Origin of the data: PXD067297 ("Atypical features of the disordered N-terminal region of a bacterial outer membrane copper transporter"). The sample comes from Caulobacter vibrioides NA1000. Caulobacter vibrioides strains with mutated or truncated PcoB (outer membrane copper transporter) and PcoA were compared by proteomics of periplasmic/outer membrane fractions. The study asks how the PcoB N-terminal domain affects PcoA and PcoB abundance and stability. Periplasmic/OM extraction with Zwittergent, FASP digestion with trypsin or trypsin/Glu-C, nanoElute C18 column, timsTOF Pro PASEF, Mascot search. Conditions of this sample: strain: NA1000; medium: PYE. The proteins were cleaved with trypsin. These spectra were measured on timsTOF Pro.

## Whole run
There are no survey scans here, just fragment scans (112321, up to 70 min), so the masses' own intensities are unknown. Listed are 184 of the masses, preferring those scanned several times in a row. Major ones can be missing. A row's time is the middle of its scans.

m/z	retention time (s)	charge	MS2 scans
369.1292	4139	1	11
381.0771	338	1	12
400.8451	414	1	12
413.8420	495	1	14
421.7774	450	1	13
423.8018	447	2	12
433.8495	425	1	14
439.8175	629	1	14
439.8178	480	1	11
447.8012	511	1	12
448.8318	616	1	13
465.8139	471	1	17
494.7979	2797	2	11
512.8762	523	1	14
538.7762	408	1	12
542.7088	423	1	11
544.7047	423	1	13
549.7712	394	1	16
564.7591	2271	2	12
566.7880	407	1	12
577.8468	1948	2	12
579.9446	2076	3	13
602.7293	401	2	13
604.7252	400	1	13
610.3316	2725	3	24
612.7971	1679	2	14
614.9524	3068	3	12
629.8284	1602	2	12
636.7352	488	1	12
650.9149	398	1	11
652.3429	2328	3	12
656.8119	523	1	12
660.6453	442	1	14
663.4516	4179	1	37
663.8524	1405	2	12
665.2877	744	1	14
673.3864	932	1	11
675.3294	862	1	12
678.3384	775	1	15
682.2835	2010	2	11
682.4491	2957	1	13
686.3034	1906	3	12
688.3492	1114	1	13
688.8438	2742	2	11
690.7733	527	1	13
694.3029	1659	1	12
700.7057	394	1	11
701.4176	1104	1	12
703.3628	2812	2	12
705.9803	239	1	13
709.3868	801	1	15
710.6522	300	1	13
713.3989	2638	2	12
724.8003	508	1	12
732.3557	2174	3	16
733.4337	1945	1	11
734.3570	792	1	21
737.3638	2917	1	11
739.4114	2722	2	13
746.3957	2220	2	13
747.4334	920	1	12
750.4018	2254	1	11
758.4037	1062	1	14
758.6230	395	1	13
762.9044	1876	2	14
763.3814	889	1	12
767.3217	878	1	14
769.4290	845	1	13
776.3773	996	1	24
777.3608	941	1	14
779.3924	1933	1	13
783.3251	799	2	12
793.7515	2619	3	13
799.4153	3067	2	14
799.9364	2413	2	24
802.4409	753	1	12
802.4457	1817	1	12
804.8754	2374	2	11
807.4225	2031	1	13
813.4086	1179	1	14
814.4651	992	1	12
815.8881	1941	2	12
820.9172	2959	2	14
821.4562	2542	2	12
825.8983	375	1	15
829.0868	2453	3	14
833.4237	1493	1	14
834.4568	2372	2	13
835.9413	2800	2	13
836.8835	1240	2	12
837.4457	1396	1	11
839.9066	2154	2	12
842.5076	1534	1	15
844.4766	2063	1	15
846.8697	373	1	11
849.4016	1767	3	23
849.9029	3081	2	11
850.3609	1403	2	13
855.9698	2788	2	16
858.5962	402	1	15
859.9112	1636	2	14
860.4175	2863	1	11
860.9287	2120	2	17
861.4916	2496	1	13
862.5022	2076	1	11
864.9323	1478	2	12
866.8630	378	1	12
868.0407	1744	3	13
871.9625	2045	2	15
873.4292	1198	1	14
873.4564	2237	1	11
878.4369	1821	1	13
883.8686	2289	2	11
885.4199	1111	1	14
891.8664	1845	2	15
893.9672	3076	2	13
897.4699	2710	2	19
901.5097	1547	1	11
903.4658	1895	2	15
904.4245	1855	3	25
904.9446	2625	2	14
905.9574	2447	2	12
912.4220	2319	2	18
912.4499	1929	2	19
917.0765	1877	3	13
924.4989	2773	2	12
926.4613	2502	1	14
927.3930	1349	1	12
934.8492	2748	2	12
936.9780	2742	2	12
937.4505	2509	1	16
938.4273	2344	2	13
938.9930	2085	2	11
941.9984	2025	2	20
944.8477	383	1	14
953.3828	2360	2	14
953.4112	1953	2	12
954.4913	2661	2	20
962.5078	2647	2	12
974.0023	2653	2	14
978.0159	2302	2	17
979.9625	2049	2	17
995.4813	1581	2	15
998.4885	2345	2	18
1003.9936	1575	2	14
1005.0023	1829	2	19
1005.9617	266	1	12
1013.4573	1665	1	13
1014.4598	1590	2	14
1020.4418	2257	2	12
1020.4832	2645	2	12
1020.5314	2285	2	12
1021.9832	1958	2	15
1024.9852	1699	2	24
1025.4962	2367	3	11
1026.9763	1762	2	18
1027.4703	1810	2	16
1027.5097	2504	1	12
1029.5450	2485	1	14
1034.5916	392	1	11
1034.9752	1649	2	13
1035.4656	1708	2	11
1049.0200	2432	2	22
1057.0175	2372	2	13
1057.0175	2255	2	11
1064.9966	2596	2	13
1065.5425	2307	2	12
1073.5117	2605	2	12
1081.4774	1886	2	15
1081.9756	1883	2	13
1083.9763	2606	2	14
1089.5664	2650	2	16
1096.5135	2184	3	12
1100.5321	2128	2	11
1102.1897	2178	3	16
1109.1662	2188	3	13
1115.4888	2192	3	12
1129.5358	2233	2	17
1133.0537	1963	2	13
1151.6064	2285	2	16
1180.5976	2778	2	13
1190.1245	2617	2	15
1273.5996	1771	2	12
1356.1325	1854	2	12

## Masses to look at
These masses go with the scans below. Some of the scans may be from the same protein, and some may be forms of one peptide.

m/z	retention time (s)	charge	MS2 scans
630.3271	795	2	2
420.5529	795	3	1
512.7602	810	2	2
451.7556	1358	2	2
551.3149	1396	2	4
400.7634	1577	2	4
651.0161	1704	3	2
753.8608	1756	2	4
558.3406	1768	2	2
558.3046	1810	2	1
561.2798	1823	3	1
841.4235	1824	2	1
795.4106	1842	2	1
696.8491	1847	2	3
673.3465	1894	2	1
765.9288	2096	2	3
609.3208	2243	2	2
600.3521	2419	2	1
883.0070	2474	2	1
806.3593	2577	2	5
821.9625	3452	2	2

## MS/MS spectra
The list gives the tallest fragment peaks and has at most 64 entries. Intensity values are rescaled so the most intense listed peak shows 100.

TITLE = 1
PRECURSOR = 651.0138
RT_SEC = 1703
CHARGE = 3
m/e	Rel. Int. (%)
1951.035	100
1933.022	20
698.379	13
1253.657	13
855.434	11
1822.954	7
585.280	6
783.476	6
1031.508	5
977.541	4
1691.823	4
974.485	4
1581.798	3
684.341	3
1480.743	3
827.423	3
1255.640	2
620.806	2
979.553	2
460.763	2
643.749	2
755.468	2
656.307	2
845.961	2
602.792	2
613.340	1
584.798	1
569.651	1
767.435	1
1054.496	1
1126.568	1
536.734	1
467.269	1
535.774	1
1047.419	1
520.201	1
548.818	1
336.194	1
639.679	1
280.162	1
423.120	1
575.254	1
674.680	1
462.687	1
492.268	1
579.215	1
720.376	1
Ranking:
1. KIQTLGAAHGFEPSIRPE (high)
Peak labels: 698.379 = y6, 827.423 = y7, 974.485 = y8, 1031.508 = y9, 584.798 = y10(2+), 684.341 = y13(2+), 1480.743 = y14, 1581.798 = y15, 855.434 = y16(2+), 1822.954 = y17, 783.476 = b8, 460.763 = b9(2+), 977.541 = b10, 1253.657 = b12, 1691.823 = y16-H2O, 1951.035 = precursor

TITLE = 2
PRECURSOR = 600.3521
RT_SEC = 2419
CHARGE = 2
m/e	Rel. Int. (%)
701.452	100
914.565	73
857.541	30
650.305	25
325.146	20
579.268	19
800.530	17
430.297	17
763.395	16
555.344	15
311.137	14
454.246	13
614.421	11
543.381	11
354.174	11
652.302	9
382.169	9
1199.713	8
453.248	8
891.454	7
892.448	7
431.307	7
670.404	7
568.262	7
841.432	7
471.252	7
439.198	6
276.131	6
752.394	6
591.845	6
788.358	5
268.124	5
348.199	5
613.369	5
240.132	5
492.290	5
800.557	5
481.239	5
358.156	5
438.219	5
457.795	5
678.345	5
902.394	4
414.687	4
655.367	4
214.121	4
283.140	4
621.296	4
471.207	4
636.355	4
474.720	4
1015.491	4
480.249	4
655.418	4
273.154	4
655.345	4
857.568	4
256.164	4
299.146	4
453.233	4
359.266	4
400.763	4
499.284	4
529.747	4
Ranking:
1. EGVGGVSALALVK (high)
Peak labels: 359.266 = y3, 430.297 = y4, 543.381 = y5, 614.421 = y6, 701.452 = y7, 800.530 = y8, 400.763 = y8(2+), 857.541 = y9, 914.565 = y10, 457.795 = y10(2+), 841.432 = b10, 325.146 = b4-H2O, 382.169 = b5-H2O, 481.239 = b6-H2O, 568.262 = b7-H2O, 752.394 = b9-H2O, 591.845 = precursor-NH3(2+), 256.164 = ALA internal

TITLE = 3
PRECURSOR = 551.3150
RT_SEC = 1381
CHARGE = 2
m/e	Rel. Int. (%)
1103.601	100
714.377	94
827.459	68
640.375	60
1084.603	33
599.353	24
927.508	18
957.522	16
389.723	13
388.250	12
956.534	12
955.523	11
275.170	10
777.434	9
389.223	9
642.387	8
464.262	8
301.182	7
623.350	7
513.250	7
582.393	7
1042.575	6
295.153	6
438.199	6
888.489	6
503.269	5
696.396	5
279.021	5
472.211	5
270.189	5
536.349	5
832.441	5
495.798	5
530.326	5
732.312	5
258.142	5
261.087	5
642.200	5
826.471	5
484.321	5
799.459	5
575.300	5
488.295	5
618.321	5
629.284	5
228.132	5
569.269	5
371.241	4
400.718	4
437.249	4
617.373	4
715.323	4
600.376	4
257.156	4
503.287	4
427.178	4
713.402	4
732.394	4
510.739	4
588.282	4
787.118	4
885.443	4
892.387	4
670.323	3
Ranking:
1. RITIDDIQK (high)
Peak labels: 275.170 = y2, 388.250 = y3, 503.287 = y4, 618.321 = y5, 832.441 = y7, 270.189 = b2, 371.241 = b3, 484.321 = b4, 599.353 = b5, 714.377 = b6, 827.459 = b7, 955.523 = b8, 258.142 = y2-NH3, 927.508 = y8-H2O, 464.262 = y8-H2O(2+), 956.534 = b8 13C

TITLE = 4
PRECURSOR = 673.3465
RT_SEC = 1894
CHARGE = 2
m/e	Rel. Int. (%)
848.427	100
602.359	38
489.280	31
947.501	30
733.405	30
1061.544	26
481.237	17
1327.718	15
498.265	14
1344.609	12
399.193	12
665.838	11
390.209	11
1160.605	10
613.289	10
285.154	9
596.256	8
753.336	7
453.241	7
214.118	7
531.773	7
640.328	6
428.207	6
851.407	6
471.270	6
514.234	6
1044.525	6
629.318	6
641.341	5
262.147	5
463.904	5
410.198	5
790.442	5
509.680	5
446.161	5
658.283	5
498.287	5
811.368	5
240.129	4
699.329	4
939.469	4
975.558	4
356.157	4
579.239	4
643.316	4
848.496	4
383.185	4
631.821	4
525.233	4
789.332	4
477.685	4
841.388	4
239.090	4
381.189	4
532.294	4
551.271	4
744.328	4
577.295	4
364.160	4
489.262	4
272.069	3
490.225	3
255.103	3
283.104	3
Ranking:
1. ANVNVDMIVQSR (high)
Peak labels: 262.147 = y2, 390.209 = y3, 489.280 = y4, 602.359 = y5, 733.405 = y6, 848.427 = y7, 947.501 = y8, 1061.544 = y9, 1160.605 = y10, 285.154 = b3, 399.193 = b4, 498.265 = b5, 613.289 = b6, 744.328 = b7, 471.270 = y4-H2O, 1044.525 = y9-NH3, 629.318 = y11-NH3(2+), 381.189 = b4-H2O, 481.237 = b5-NH3, 596.256 = b6-NH3, 939.469 = b9-NH3, 214.118 = NV internal

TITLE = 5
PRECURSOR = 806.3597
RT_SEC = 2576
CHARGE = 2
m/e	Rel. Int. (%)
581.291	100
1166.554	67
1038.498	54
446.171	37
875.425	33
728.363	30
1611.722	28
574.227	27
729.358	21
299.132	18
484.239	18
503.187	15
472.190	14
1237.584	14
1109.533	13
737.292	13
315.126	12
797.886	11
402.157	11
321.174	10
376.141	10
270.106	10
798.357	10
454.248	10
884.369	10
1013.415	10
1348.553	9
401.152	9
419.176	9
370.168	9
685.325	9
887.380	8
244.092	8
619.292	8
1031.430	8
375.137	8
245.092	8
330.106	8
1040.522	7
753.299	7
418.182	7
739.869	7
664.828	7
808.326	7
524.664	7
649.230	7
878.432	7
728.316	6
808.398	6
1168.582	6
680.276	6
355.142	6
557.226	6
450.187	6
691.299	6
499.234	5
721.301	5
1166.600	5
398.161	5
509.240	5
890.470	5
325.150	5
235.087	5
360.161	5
Ranking:
1. GADMAGAYFFPYSSK (high)
Peak labels: 321.174 = y3, 484.239 = y4, 581.291 = y5, 728.363 = y6, 875.425 = y7, 1038.498 = y8, 1109.533 = y9, 1166.554 = y10, 1237.584 = y11, 619.292 = y11(2+), 244.092 = b3, 375.137 = b4, 446.171 = b5, 503.187 = b6, 574.227 = b7, 737.292 = b8, 884.369 = b9, 1031.430 = b10, 1013.415 = b10-H2O, 1611.722 = precursor

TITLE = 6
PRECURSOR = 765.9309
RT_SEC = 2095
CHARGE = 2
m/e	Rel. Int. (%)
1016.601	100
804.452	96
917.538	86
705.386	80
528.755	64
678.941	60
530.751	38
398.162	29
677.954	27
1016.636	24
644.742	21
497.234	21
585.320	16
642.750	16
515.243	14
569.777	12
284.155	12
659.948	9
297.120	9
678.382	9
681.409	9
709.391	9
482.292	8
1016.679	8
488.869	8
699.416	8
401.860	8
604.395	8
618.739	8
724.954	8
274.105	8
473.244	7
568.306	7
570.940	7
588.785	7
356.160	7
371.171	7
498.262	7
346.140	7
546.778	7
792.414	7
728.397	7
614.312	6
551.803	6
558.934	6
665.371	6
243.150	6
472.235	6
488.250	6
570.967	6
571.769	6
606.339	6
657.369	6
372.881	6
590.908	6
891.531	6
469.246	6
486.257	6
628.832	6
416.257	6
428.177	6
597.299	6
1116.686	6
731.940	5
Ranking:
1. AATGDVVLVTSTGIAR (fairly high)
Peak labels: 416.257 = y4, 705.386 = y7, 804.452 = y8, 917.538 = y9, 1016.601 = y10, 515.243 = b6, 614.312 = b7, 398.162 = b5-H2O, 497.234 = b6-H2O, 709.391 = b8-H2O

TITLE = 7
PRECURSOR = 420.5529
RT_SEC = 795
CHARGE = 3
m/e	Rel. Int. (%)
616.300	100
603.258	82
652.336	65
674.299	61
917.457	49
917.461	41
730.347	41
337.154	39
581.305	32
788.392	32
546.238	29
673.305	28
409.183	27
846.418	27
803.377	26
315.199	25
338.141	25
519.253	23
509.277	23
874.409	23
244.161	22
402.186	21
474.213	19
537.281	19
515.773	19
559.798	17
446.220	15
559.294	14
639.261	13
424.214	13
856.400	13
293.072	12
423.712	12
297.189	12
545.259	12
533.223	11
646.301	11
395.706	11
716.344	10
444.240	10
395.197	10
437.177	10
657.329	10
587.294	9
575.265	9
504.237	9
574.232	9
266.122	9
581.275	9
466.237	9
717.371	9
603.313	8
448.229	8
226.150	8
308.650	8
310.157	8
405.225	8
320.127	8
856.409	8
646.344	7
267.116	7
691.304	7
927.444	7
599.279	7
Ranking:
1. AASLAGHAHEAPK (high)
Peak labels: 244.161 = y2, 315.199 = y3, 444.240 = y4, 581.305 = y5, 652.336 = y6, 395.197 = y7(2+), 846.418 = y8, 423.712 = y8(2+), 917.457 = y9, 515.773 = y10(2+), 559.294 = y11(2+), 297.189 = y3-H2O, 927.444 = b10-H2O, 266.122 = AGH internal, 409.183 = AHEA internal, 424.214 = y8(2+) 13C, 559.798 = y11(2+) 13C

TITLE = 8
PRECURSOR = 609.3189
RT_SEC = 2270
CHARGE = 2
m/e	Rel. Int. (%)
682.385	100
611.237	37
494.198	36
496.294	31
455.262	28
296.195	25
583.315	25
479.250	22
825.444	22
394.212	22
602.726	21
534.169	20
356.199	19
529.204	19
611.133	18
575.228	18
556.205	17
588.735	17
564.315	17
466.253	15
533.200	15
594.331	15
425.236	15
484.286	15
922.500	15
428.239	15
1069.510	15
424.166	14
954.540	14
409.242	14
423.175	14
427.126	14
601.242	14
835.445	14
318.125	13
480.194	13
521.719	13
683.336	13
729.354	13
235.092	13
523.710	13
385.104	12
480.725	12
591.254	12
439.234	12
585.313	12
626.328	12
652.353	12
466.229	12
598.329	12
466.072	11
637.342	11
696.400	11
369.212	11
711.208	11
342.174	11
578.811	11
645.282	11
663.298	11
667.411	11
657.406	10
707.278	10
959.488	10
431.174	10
Ranking:
1. NINIQVISTSE (high)
Peak labels: 235.092 = y2, 423.175 = y4, 342.174 = b3, 455.262 = b4, 583.315 = b5, 682.385 = b6, 318.125 = y3-H2O

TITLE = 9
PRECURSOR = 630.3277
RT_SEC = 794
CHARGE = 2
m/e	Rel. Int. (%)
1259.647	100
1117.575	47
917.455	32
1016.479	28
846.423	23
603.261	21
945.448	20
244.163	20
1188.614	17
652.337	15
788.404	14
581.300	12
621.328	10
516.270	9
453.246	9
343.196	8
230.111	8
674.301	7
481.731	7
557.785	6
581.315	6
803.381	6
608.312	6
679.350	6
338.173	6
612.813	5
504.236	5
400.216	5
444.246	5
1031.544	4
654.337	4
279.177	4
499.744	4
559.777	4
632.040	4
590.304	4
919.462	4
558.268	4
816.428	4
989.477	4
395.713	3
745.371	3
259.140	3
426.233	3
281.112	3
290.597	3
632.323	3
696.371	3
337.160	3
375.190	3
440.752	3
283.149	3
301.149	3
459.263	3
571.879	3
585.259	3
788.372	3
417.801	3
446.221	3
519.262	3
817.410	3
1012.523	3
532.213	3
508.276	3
Same neutral mass as scan 7, in a different charge state and at about the same time. The peaks in common include that scan's y2, y4, y5, y6, y8 and y9.
Ranking:
1. AASLAGHAHEAPK (high)
Peak labels: 244.163 = y2, 444.246 = y4, 581.300 = y5, 652.337 = y6, 846.423 = y8, 917.455 = y9, 1117.575 = y11, 1188.614 = y12, 230.111 = b3, 343.196 = b4, 608.312 = b7, 679.350 = b8, 945.448 = b10, 1016.479 = b11, 426.233 = y4-H2O, 1012.523 = y10-H2O, 453.246 = b6-H2O, 590.304 = b7-H2O, 499.744 = b11-H2O(2+), 621.328 = precursor-H2O(2+), 1259.647 = precursor, 337.160 = AGHA internal

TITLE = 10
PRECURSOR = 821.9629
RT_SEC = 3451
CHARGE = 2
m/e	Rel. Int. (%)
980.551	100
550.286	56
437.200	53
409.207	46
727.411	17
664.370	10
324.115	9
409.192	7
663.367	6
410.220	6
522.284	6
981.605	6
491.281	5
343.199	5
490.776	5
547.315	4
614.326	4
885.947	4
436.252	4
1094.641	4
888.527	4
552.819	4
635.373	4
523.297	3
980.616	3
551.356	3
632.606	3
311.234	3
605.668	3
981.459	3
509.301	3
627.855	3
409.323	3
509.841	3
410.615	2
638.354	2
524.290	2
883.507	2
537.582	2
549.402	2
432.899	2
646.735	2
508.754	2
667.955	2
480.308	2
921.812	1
Ranking:
1. (-17.03)-QPDLLIPGVIAAEPAR (fairly high)
Peak labels: 614.326 = y6, 727.411 = y7, 883.507 = y9, 980.551 = y10, 490.776 = y10(2+), 547.315 = y11(2+), 324.115 = b3, 437.200 = b4, 550.286 = b5, 663.367 = b6, 409.207 = a4, 635.373 = a6, 491.281 = y10(2+) 13C

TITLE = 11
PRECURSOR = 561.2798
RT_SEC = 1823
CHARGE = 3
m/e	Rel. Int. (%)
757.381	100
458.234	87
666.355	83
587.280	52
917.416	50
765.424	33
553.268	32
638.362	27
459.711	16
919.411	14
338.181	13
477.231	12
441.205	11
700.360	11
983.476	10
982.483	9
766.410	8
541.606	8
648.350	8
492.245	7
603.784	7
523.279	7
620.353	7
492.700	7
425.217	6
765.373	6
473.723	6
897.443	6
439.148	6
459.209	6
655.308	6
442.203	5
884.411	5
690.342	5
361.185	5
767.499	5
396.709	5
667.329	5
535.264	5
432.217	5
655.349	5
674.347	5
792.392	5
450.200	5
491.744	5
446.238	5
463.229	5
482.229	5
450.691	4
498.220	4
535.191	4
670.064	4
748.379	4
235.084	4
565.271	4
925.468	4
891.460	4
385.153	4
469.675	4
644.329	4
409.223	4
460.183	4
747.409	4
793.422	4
Ranking:
1. SHLSAGLVC(+57.02)GLEPADR (high)
Peak labels: 361.185 = y3, 458.234 = y4, 587.280 = y5, 700.360 = y6, 757.381 = y7, 917.416 = y8, 459.209 = y8(2+), 338.181 = b3, 425.217 = b4, 553.268 = b6, 666.355 = b7, 765.424 = b8, 925.468 = b9, 463.229 = b9(2+), 982.483 = b10, 491.744 = b10(2+), 441.205 = y4-NH3, 450.200 = y8-H2O(2+), 450.691 = y8-NH3(2+), 535.264 = b6-H2O, 648.350 = b7-H2O, 747.409 = b8-H2O, 638.362 = a7, 460.183 = C(+57.02)GLE internal

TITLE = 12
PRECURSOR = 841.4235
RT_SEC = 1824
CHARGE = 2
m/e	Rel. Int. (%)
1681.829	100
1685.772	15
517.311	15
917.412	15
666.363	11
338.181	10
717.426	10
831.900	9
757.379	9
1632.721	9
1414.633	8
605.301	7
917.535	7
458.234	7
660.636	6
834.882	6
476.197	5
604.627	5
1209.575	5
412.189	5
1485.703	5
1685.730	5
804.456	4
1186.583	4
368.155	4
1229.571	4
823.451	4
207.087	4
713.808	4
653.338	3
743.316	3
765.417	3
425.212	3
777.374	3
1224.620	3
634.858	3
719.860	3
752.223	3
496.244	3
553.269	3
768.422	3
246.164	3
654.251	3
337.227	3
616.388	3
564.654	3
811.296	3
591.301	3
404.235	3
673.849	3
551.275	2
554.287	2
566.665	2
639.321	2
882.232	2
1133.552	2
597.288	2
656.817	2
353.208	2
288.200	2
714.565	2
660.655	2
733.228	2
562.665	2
Same neutral mass as scan 11, at another charge and at about the same time. The peaks in common include that scan's b3, b4, b6, b8, y4, y7 and y8.
Ranking:
1. SHLSAGLVC(+57.02)GLEPADR (high)
Peak labels: 458.234 = y4, 757.379 = y7, 917.412 = y8, 1186.583 = y11, 338.181 = b3, 425.212 = b4, 496.244 = b5, 553.269 = b6, 765.417 = b8, 207.087 = b2-H2O, 1681.829 = precursor

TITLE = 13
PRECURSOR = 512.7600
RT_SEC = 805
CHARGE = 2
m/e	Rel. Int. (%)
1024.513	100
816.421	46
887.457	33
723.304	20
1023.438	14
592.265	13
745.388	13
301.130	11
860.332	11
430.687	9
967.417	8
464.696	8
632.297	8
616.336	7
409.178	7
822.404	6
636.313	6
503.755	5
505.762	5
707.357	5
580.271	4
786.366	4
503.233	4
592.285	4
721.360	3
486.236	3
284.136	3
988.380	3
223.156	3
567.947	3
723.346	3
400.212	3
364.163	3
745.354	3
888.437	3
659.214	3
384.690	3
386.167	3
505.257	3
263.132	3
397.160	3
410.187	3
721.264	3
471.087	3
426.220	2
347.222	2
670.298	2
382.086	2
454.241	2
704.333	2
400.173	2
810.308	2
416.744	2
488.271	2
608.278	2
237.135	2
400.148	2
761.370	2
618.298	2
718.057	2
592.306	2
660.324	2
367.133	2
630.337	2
Ranking:
1. HAAEQAIER (high)
Peak labels: 616.336 = y5, 745.388 = y6, 816.421 = y7, 887.457 = y8, 409.178 = b4, 608.278 = b6, 721.360 = b7, 400.212 = y3-NH3, 704.333 = b7-NH3, 503.755 = precursor-H2O(2+), 1024.513 = precursor

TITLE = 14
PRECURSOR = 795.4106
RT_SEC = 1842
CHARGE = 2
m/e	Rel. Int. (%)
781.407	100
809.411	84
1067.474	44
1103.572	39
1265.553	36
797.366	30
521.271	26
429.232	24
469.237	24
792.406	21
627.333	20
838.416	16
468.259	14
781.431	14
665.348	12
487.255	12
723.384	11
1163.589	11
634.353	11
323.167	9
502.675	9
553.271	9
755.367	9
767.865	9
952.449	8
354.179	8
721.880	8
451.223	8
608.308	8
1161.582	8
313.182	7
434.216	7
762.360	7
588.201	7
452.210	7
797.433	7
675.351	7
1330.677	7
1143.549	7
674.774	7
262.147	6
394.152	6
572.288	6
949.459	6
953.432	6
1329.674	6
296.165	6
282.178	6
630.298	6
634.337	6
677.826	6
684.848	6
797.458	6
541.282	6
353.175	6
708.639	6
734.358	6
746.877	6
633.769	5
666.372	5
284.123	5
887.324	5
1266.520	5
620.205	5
Ranking:
1. QLASSPPQPGPTPALE (fairly high)
Peak labels: 429.232 = y4, 627.333 = y6, 781.407 = y8, 1103.572 = y11, 313.182 = b3, 487.255 = b5, 809.411 = b8, 1161.582 = b12, 1329.674 = b14, 469.237 = b5-H2O, 282.178 = PAL internal, 521.271 = PGPTPA internal, 1330.677 = b14 13C

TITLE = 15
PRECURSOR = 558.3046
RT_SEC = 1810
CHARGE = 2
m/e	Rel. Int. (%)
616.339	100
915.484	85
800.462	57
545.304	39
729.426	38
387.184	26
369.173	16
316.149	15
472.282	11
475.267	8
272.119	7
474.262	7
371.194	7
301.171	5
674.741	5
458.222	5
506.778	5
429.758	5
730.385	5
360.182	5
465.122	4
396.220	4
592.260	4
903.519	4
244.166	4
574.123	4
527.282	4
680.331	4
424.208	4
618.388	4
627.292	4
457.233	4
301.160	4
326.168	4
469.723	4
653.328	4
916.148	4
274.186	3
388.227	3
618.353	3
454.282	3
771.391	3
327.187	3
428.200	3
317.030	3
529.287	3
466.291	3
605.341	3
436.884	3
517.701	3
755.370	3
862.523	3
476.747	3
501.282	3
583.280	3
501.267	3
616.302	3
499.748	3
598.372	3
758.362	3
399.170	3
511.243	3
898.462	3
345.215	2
Ranking:
1. SIDAIAAEAVR (high)
Peak labels: 274.186 = y2, 474.262 = y4, 545.304 = y5, 616.339 = y6, 729.426 = y7, 800.462 = y8, 915.484 = y9, 316.149 = b3, 387.184 = b4, 771.391 = b8, 457.233 = y4-NH3, 898.462 = y9-NH3, 369.173 = b4-H2O, 371.194 = DAIA internal

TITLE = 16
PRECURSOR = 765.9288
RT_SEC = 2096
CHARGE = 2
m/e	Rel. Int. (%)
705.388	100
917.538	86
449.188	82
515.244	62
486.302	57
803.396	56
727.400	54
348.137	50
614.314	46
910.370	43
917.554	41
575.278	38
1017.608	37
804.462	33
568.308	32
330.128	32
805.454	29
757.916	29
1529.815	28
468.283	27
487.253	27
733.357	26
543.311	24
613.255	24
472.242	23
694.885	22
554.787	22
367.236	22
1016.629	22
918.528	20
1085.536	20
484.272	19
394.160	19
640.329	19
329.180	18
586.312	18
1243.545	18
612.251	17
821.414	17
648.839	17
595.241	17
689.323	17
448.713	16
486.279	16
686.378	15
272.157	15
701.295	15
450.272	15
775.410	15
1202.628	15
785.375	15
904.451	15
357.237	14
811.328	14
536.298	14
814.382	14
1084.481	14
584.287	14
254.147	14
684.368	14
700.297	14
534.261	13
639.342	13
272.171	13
Same precursor as scan 6 and at about the same time. Shared peaks include scan 6's b6, b7, y7, y8 and y9.
Ranking:
1. AATGDVVLVTSTGIAR (medium)
Peak labels: 705.388 = y7, 804.462 = y8, 917.538 = y9, 694.885 = y14(2+), 515.244 = b6, 614.314 = b7, 727.400 = b8, 450.272 = y9-H2O(2+), 686.378 = y14-NH3(2+), 487.253 = a6

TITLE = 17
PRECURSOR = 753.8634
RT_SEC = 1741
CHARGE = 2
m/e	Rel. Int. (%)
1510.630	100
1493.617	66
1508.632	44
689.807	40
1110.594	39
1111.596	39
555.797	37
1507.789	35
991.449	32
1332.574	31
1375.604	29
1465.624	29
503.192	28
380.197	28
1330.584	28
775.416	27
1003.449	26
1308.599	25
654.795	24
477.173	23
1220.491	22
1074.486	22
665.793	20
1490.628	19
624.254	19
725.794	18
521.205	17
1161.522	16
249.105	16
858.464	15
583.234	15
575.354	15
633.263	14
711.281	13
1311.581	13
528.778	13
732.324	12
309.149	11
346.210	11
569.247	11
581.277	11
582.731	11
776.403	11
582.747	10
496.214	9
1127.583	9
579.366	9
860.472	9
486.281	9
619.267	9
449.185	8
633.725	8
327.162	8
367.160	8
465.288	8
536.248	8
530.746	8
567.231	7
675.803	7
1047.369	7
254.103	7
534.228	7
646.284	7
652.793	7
Ranking:
1. VVFSADRPPSAMTE (high)
Peak labels: 249.105 = y2, 732.324 = y7, 1003.449 = y9, 1074.486 = y10, 1161.522 = y11, 1308.599 = y12, 654.795 = y12(2+), 346.210 = b3, 775.416 = b7, 528.778 = b10(2+), 1127.583 = b11, 646.284 = y12-NH3(2+)

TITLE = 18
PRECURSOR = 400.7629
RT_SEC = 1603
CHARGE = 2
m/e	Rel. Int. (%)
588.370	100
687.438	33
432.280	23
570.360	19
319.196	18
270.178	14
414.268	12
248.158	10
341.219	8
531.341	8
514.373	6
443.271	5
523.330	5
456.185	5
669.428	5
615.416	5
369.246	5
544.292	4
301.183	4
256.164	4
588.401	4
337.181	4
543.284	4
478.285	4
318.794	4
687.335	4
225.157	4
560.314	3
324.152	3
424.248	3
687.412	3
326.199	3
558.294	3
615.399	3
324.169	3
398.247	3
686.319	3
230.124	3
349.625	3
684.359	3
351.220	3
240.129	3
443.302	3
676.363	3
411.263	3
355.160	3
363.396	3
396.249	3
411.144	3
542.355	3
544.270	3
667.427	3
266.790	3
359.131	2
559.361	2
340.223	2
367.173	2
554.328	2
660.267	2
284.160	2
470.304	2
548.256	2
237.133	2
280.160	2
Ranking:
1. LVGVLATK (high)
Peak labels: 248.158 = y2, 319.196 = y3, 432.280 = y4, 531.341 = y5, 588.370 = y6, 687.438 = y7, 270.178 = b3, 369.246 = b4, 301.183 = y3-H2O, 414.268 = y4-H2O, 570.360 = y6-H2O, 669.428 = y7-H2O, 256.164 = VGV internal, 341.219 = GVLA internal

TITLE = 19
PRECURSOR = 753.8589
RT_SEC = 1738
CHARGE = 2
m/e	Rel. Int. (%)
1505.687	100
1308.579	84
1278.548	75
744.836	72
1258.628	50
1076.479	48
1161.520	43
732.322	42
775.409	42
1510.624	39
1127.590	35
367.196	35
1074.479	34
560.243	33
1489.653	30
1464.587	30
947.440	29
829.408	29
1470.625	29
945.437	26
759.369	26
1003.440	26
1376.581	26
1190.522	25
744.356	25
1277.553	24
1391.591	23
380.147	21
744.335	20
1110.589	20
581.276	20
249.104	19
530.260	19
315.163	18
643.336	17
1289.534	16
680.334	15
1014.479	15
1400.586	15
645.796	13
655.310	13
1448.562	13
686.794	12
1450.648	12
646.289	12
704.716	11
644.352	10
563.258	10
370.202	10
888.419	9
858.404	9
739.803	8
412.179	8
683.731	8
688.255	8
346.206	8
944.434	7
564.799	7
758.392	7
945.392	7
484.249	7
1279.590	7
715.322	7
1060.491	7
Same precursor as scan 17 and at about the same time. The peaks in common include that scan's b7, b11, y2, y7, y9, y10, y11 and y12.
Ranking:
1. VVFSADRPPSAMTE (high)
Peak labels: 249.104 = y2, 380.147 = y3, 732.322 = y7, 888.419 = y8, 1003.440 = y9, 1074.479 = y10, 1161.520 = y11, 1308.579 = y12, 346.206 = b3, 775.409 = b7, 1127.590 = b11, 1258.628 = b12, 680.334 = b13(2+), 645.796 = y12-H2O(2+), 646.289 = y12-NH3(2+), 758.392 = b7-NH3

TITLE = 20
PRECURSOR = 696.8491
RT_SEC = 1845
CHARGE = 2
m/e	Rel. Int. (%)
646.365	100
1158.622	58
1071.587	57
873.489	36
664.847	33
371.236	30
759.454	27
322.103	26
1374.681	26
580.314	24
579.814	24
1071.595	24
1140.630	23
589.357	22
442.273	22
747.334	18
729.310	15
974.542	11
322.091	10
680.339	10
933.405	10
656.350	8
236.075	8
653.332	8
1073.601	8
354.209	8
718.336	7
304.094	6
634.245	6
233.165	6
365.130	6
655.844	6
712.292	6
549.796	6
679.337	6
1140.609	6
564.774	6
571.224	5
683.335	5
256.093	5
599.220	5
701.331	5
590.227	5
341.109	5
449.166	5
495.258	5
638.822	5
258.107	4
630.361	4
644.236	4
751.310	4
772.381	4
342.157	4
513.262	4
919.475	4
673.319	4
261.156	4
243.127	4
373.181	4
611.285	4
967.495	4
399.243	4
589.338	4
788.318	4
Ranking: none found

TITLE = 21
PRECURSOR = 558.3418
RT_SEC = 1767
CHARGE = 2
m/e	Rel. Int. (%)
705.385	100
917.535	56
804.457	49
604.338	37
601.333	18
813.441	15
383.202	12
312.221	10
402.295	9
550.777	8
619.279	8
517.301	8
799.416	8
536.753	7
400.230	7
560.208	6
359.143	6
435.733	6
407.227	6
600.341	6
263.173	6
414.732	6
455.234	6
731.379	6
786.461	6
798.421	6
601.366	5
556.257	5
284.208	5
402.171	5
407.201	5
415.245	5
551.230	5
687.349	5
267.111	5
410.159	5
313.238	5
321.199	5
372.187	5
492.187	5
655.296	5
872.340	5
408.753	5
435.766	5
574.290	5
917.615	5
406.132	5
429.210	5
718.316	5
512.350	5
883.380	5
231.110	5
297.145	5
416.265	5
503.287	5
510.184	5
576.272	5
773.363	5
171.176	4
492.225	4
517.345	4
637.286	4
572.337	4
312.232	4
Against scan 6, this peptide measures about 415.18 Da lighter. Recurring here: scan 6's y4, y7, y8 and y9.
Ranking:
1. VVLVTSTGIAR (high)
Peak labels: 416.265 = y4, 517.301 = y5, 604.338 = y6, 705.385 = y7, 804.457 = y8, 917.535 = y9, 312.232 = b3, 512.350 = b5, 786.461 = y8-H2O

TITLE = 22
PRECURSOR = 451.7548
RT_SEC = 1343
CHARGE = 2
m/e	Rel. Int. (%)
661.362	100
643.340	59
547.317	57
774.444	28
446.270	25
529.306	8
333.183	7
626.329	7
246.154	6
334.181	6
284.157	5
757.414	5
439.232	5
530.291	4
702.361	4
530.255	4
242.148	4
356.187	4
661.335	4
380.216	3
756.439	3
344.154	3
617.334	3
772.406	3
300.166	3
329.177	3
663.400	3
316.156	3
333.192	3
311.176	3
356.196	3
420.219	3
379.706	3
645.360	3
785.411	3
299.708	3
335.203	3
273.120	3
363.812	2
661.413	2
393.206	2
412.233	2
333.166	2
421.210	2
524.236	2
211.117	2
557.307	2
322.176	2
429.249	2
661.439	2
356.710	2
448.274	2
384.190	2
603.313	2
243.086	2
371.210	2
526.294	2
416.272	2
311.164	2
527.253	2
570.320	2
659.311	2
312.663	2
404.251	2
Ranking:
1. GALNTLSAR (high)
Peak labels: 246.154 = y2, 333.192 = y3, 446.270 = y4, 547.317 = y5, 661.362 = y6, 774.444 = y7, 242.148 = b3, 356.196 = b4, 570.320 = b6, 316.156 = y3-NH3, 429.249 = y4-NH3, 529.306 = y5-H2O, 530.291 = y5-NH3, 643.340 = y6-H2O, 322.176 = y6-H2O(2+), 756.439 = y7-H2O, 757.414 = y7-NH3, 439.232 = b5-H2O

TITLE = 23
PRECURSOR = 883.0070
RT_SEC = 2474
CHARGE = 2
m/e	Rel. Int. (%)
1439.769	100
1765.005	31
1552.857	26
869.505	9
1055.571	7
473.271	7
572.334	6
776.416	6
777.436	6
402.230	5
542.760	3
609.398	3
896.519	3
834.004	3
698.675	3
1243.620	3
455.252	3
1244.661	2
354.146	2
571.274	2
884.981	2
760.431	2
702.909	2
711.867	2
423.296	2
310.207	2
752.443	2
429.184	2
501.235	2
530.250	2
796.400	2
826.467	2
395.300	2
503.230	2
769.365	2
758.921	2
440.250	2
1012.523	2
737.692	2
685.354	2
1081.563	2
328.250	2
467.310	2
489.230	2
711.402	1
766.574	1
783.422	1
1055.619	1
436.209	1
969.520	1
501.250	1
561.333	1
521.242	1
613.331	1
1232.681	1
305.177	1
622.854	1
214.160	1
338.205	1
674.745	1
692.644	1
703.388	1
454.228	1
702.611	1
Ranking:
1. IVLPVSTDAPTVVAPSAK (high)
Peak labels: 305.177 = y3, 402.230 = y4, 473.271 = y5, 572.334 = y6, 869.505 = y9, 1055.571 = y11, 1439.769 = y15, 1552.857 = y16, 826.467 = y17(2+), 423.296 = b4, 609.398 = b6, 896.519 = b9, 613.331 = y13-H2O(2+), 711.867 = y15-NH3(2+), 395.300 = a4, 1765.005 = precursor, 571.274 = PVSTDA internal

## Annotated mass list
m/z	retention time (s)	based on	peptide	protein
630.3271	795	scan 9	AASLAGHAHEAPK	Thiol:disulfide interchange protein DsbD (A0A0H3C693)
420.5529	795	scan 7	AASLAGHAHEAPK	Thiol:disulfide interchange protein DsbD (A0A0H3C693)
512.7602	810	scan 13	HAAEQAIER	Thiol:disulfide interchange protein DsbD (A0A0H3C693)
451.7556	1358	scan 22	GALNTLSAR	dnaA
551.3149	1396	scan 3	RITIDDIQK	dnaA
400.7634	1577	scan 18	LVGVLATK	Thiol:disulfide interchange protein DsbD (A0A0H3C693)
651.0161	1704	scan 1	KIQTLGAAHGFEPSIRPE	dnaA
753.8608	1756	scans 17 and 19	VVFSADRPPSAMTE	dnaA
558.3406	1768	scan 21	VVLVTSTGIAR	dnaA
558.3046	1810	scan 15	SIDAIAAEAVR	tsaD
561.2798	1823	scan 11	SHLSAGLVC(+57.02)GLEPADR	dnaA
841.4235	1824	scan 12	SHLSAGLVC(+57.02)GLEPADR	dnaA
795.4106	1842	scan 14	QLASSPPQPGPTPALE	Nicotinate-nucleotide--dimethylbenzimidazole phosphoribosyltransferase (A0A0H3C745)
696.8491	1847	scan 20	unassigned	-
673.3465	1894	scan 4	ANVNVDMIVQSR	Aspartokinase (A0A0H3C6R1)
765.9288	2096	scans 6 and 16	AATGDVVLVTSTGIAR	dnaA
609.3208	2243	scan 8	NINIQVISTSE	Aspartokinase (A0A0H3C6R1)
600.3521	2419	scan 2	EGVGGVSALALVK	Nicotinate-nucleotide--dimethylbenzimidazole phosphoribosyltransferase (A0A0H3C745)
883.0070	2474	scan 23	IVLPVSTDAPTVVAPSAK	dnaA
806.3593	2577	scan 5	GADMAGAYFFPYSSK	Thiol:disulfide interchange protein DsbD (A0A0H3C693)
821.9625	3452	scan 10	(-17.03)-QPDLLIPGVIAAEPAR	Nicotinate-nucleotide--dimethylbenzimidazole phosphoribosyltransferase (A0A0H3C745)

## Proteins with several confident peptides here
- Scans 1, 3, 6, 11, 12, 17, 19, 21, 22 and 23: 8 peptides of Chromosomal replication initiator protein DnaA (dnaA, B8GWW5). These scans cover residues 55-70, 125-142, 281-294, 301-316, 326-343, 361-369 and 396-404 of its 490 residues. Scan 16 may belong here too.
- Scans 2, 10 and 14: 3 peptides of Nicotinate-nucleotide--dimethylbenzimidazole phosphoribosyltransferase (CCNA_01367, A0A0H3C745). These scans cover residues 14-29, 137-152 and 278-290 of its 296 residues.
- Scans 4 and 8: 2 peptides of Aspartokinase (CCNA_00886, A0A0H3C6R1). These scans cover residues 295-306 and 377-387 of its 415 residues.
- Scans 5, 7, 9, 13 and 18: 4 peptides of Thiol:disulfide interchange protein DsbD (CCNA_00217, A0A0H3C693). These scans cover residues 210-224, 228-236, 261-268 and 333-345 of its 716 residues.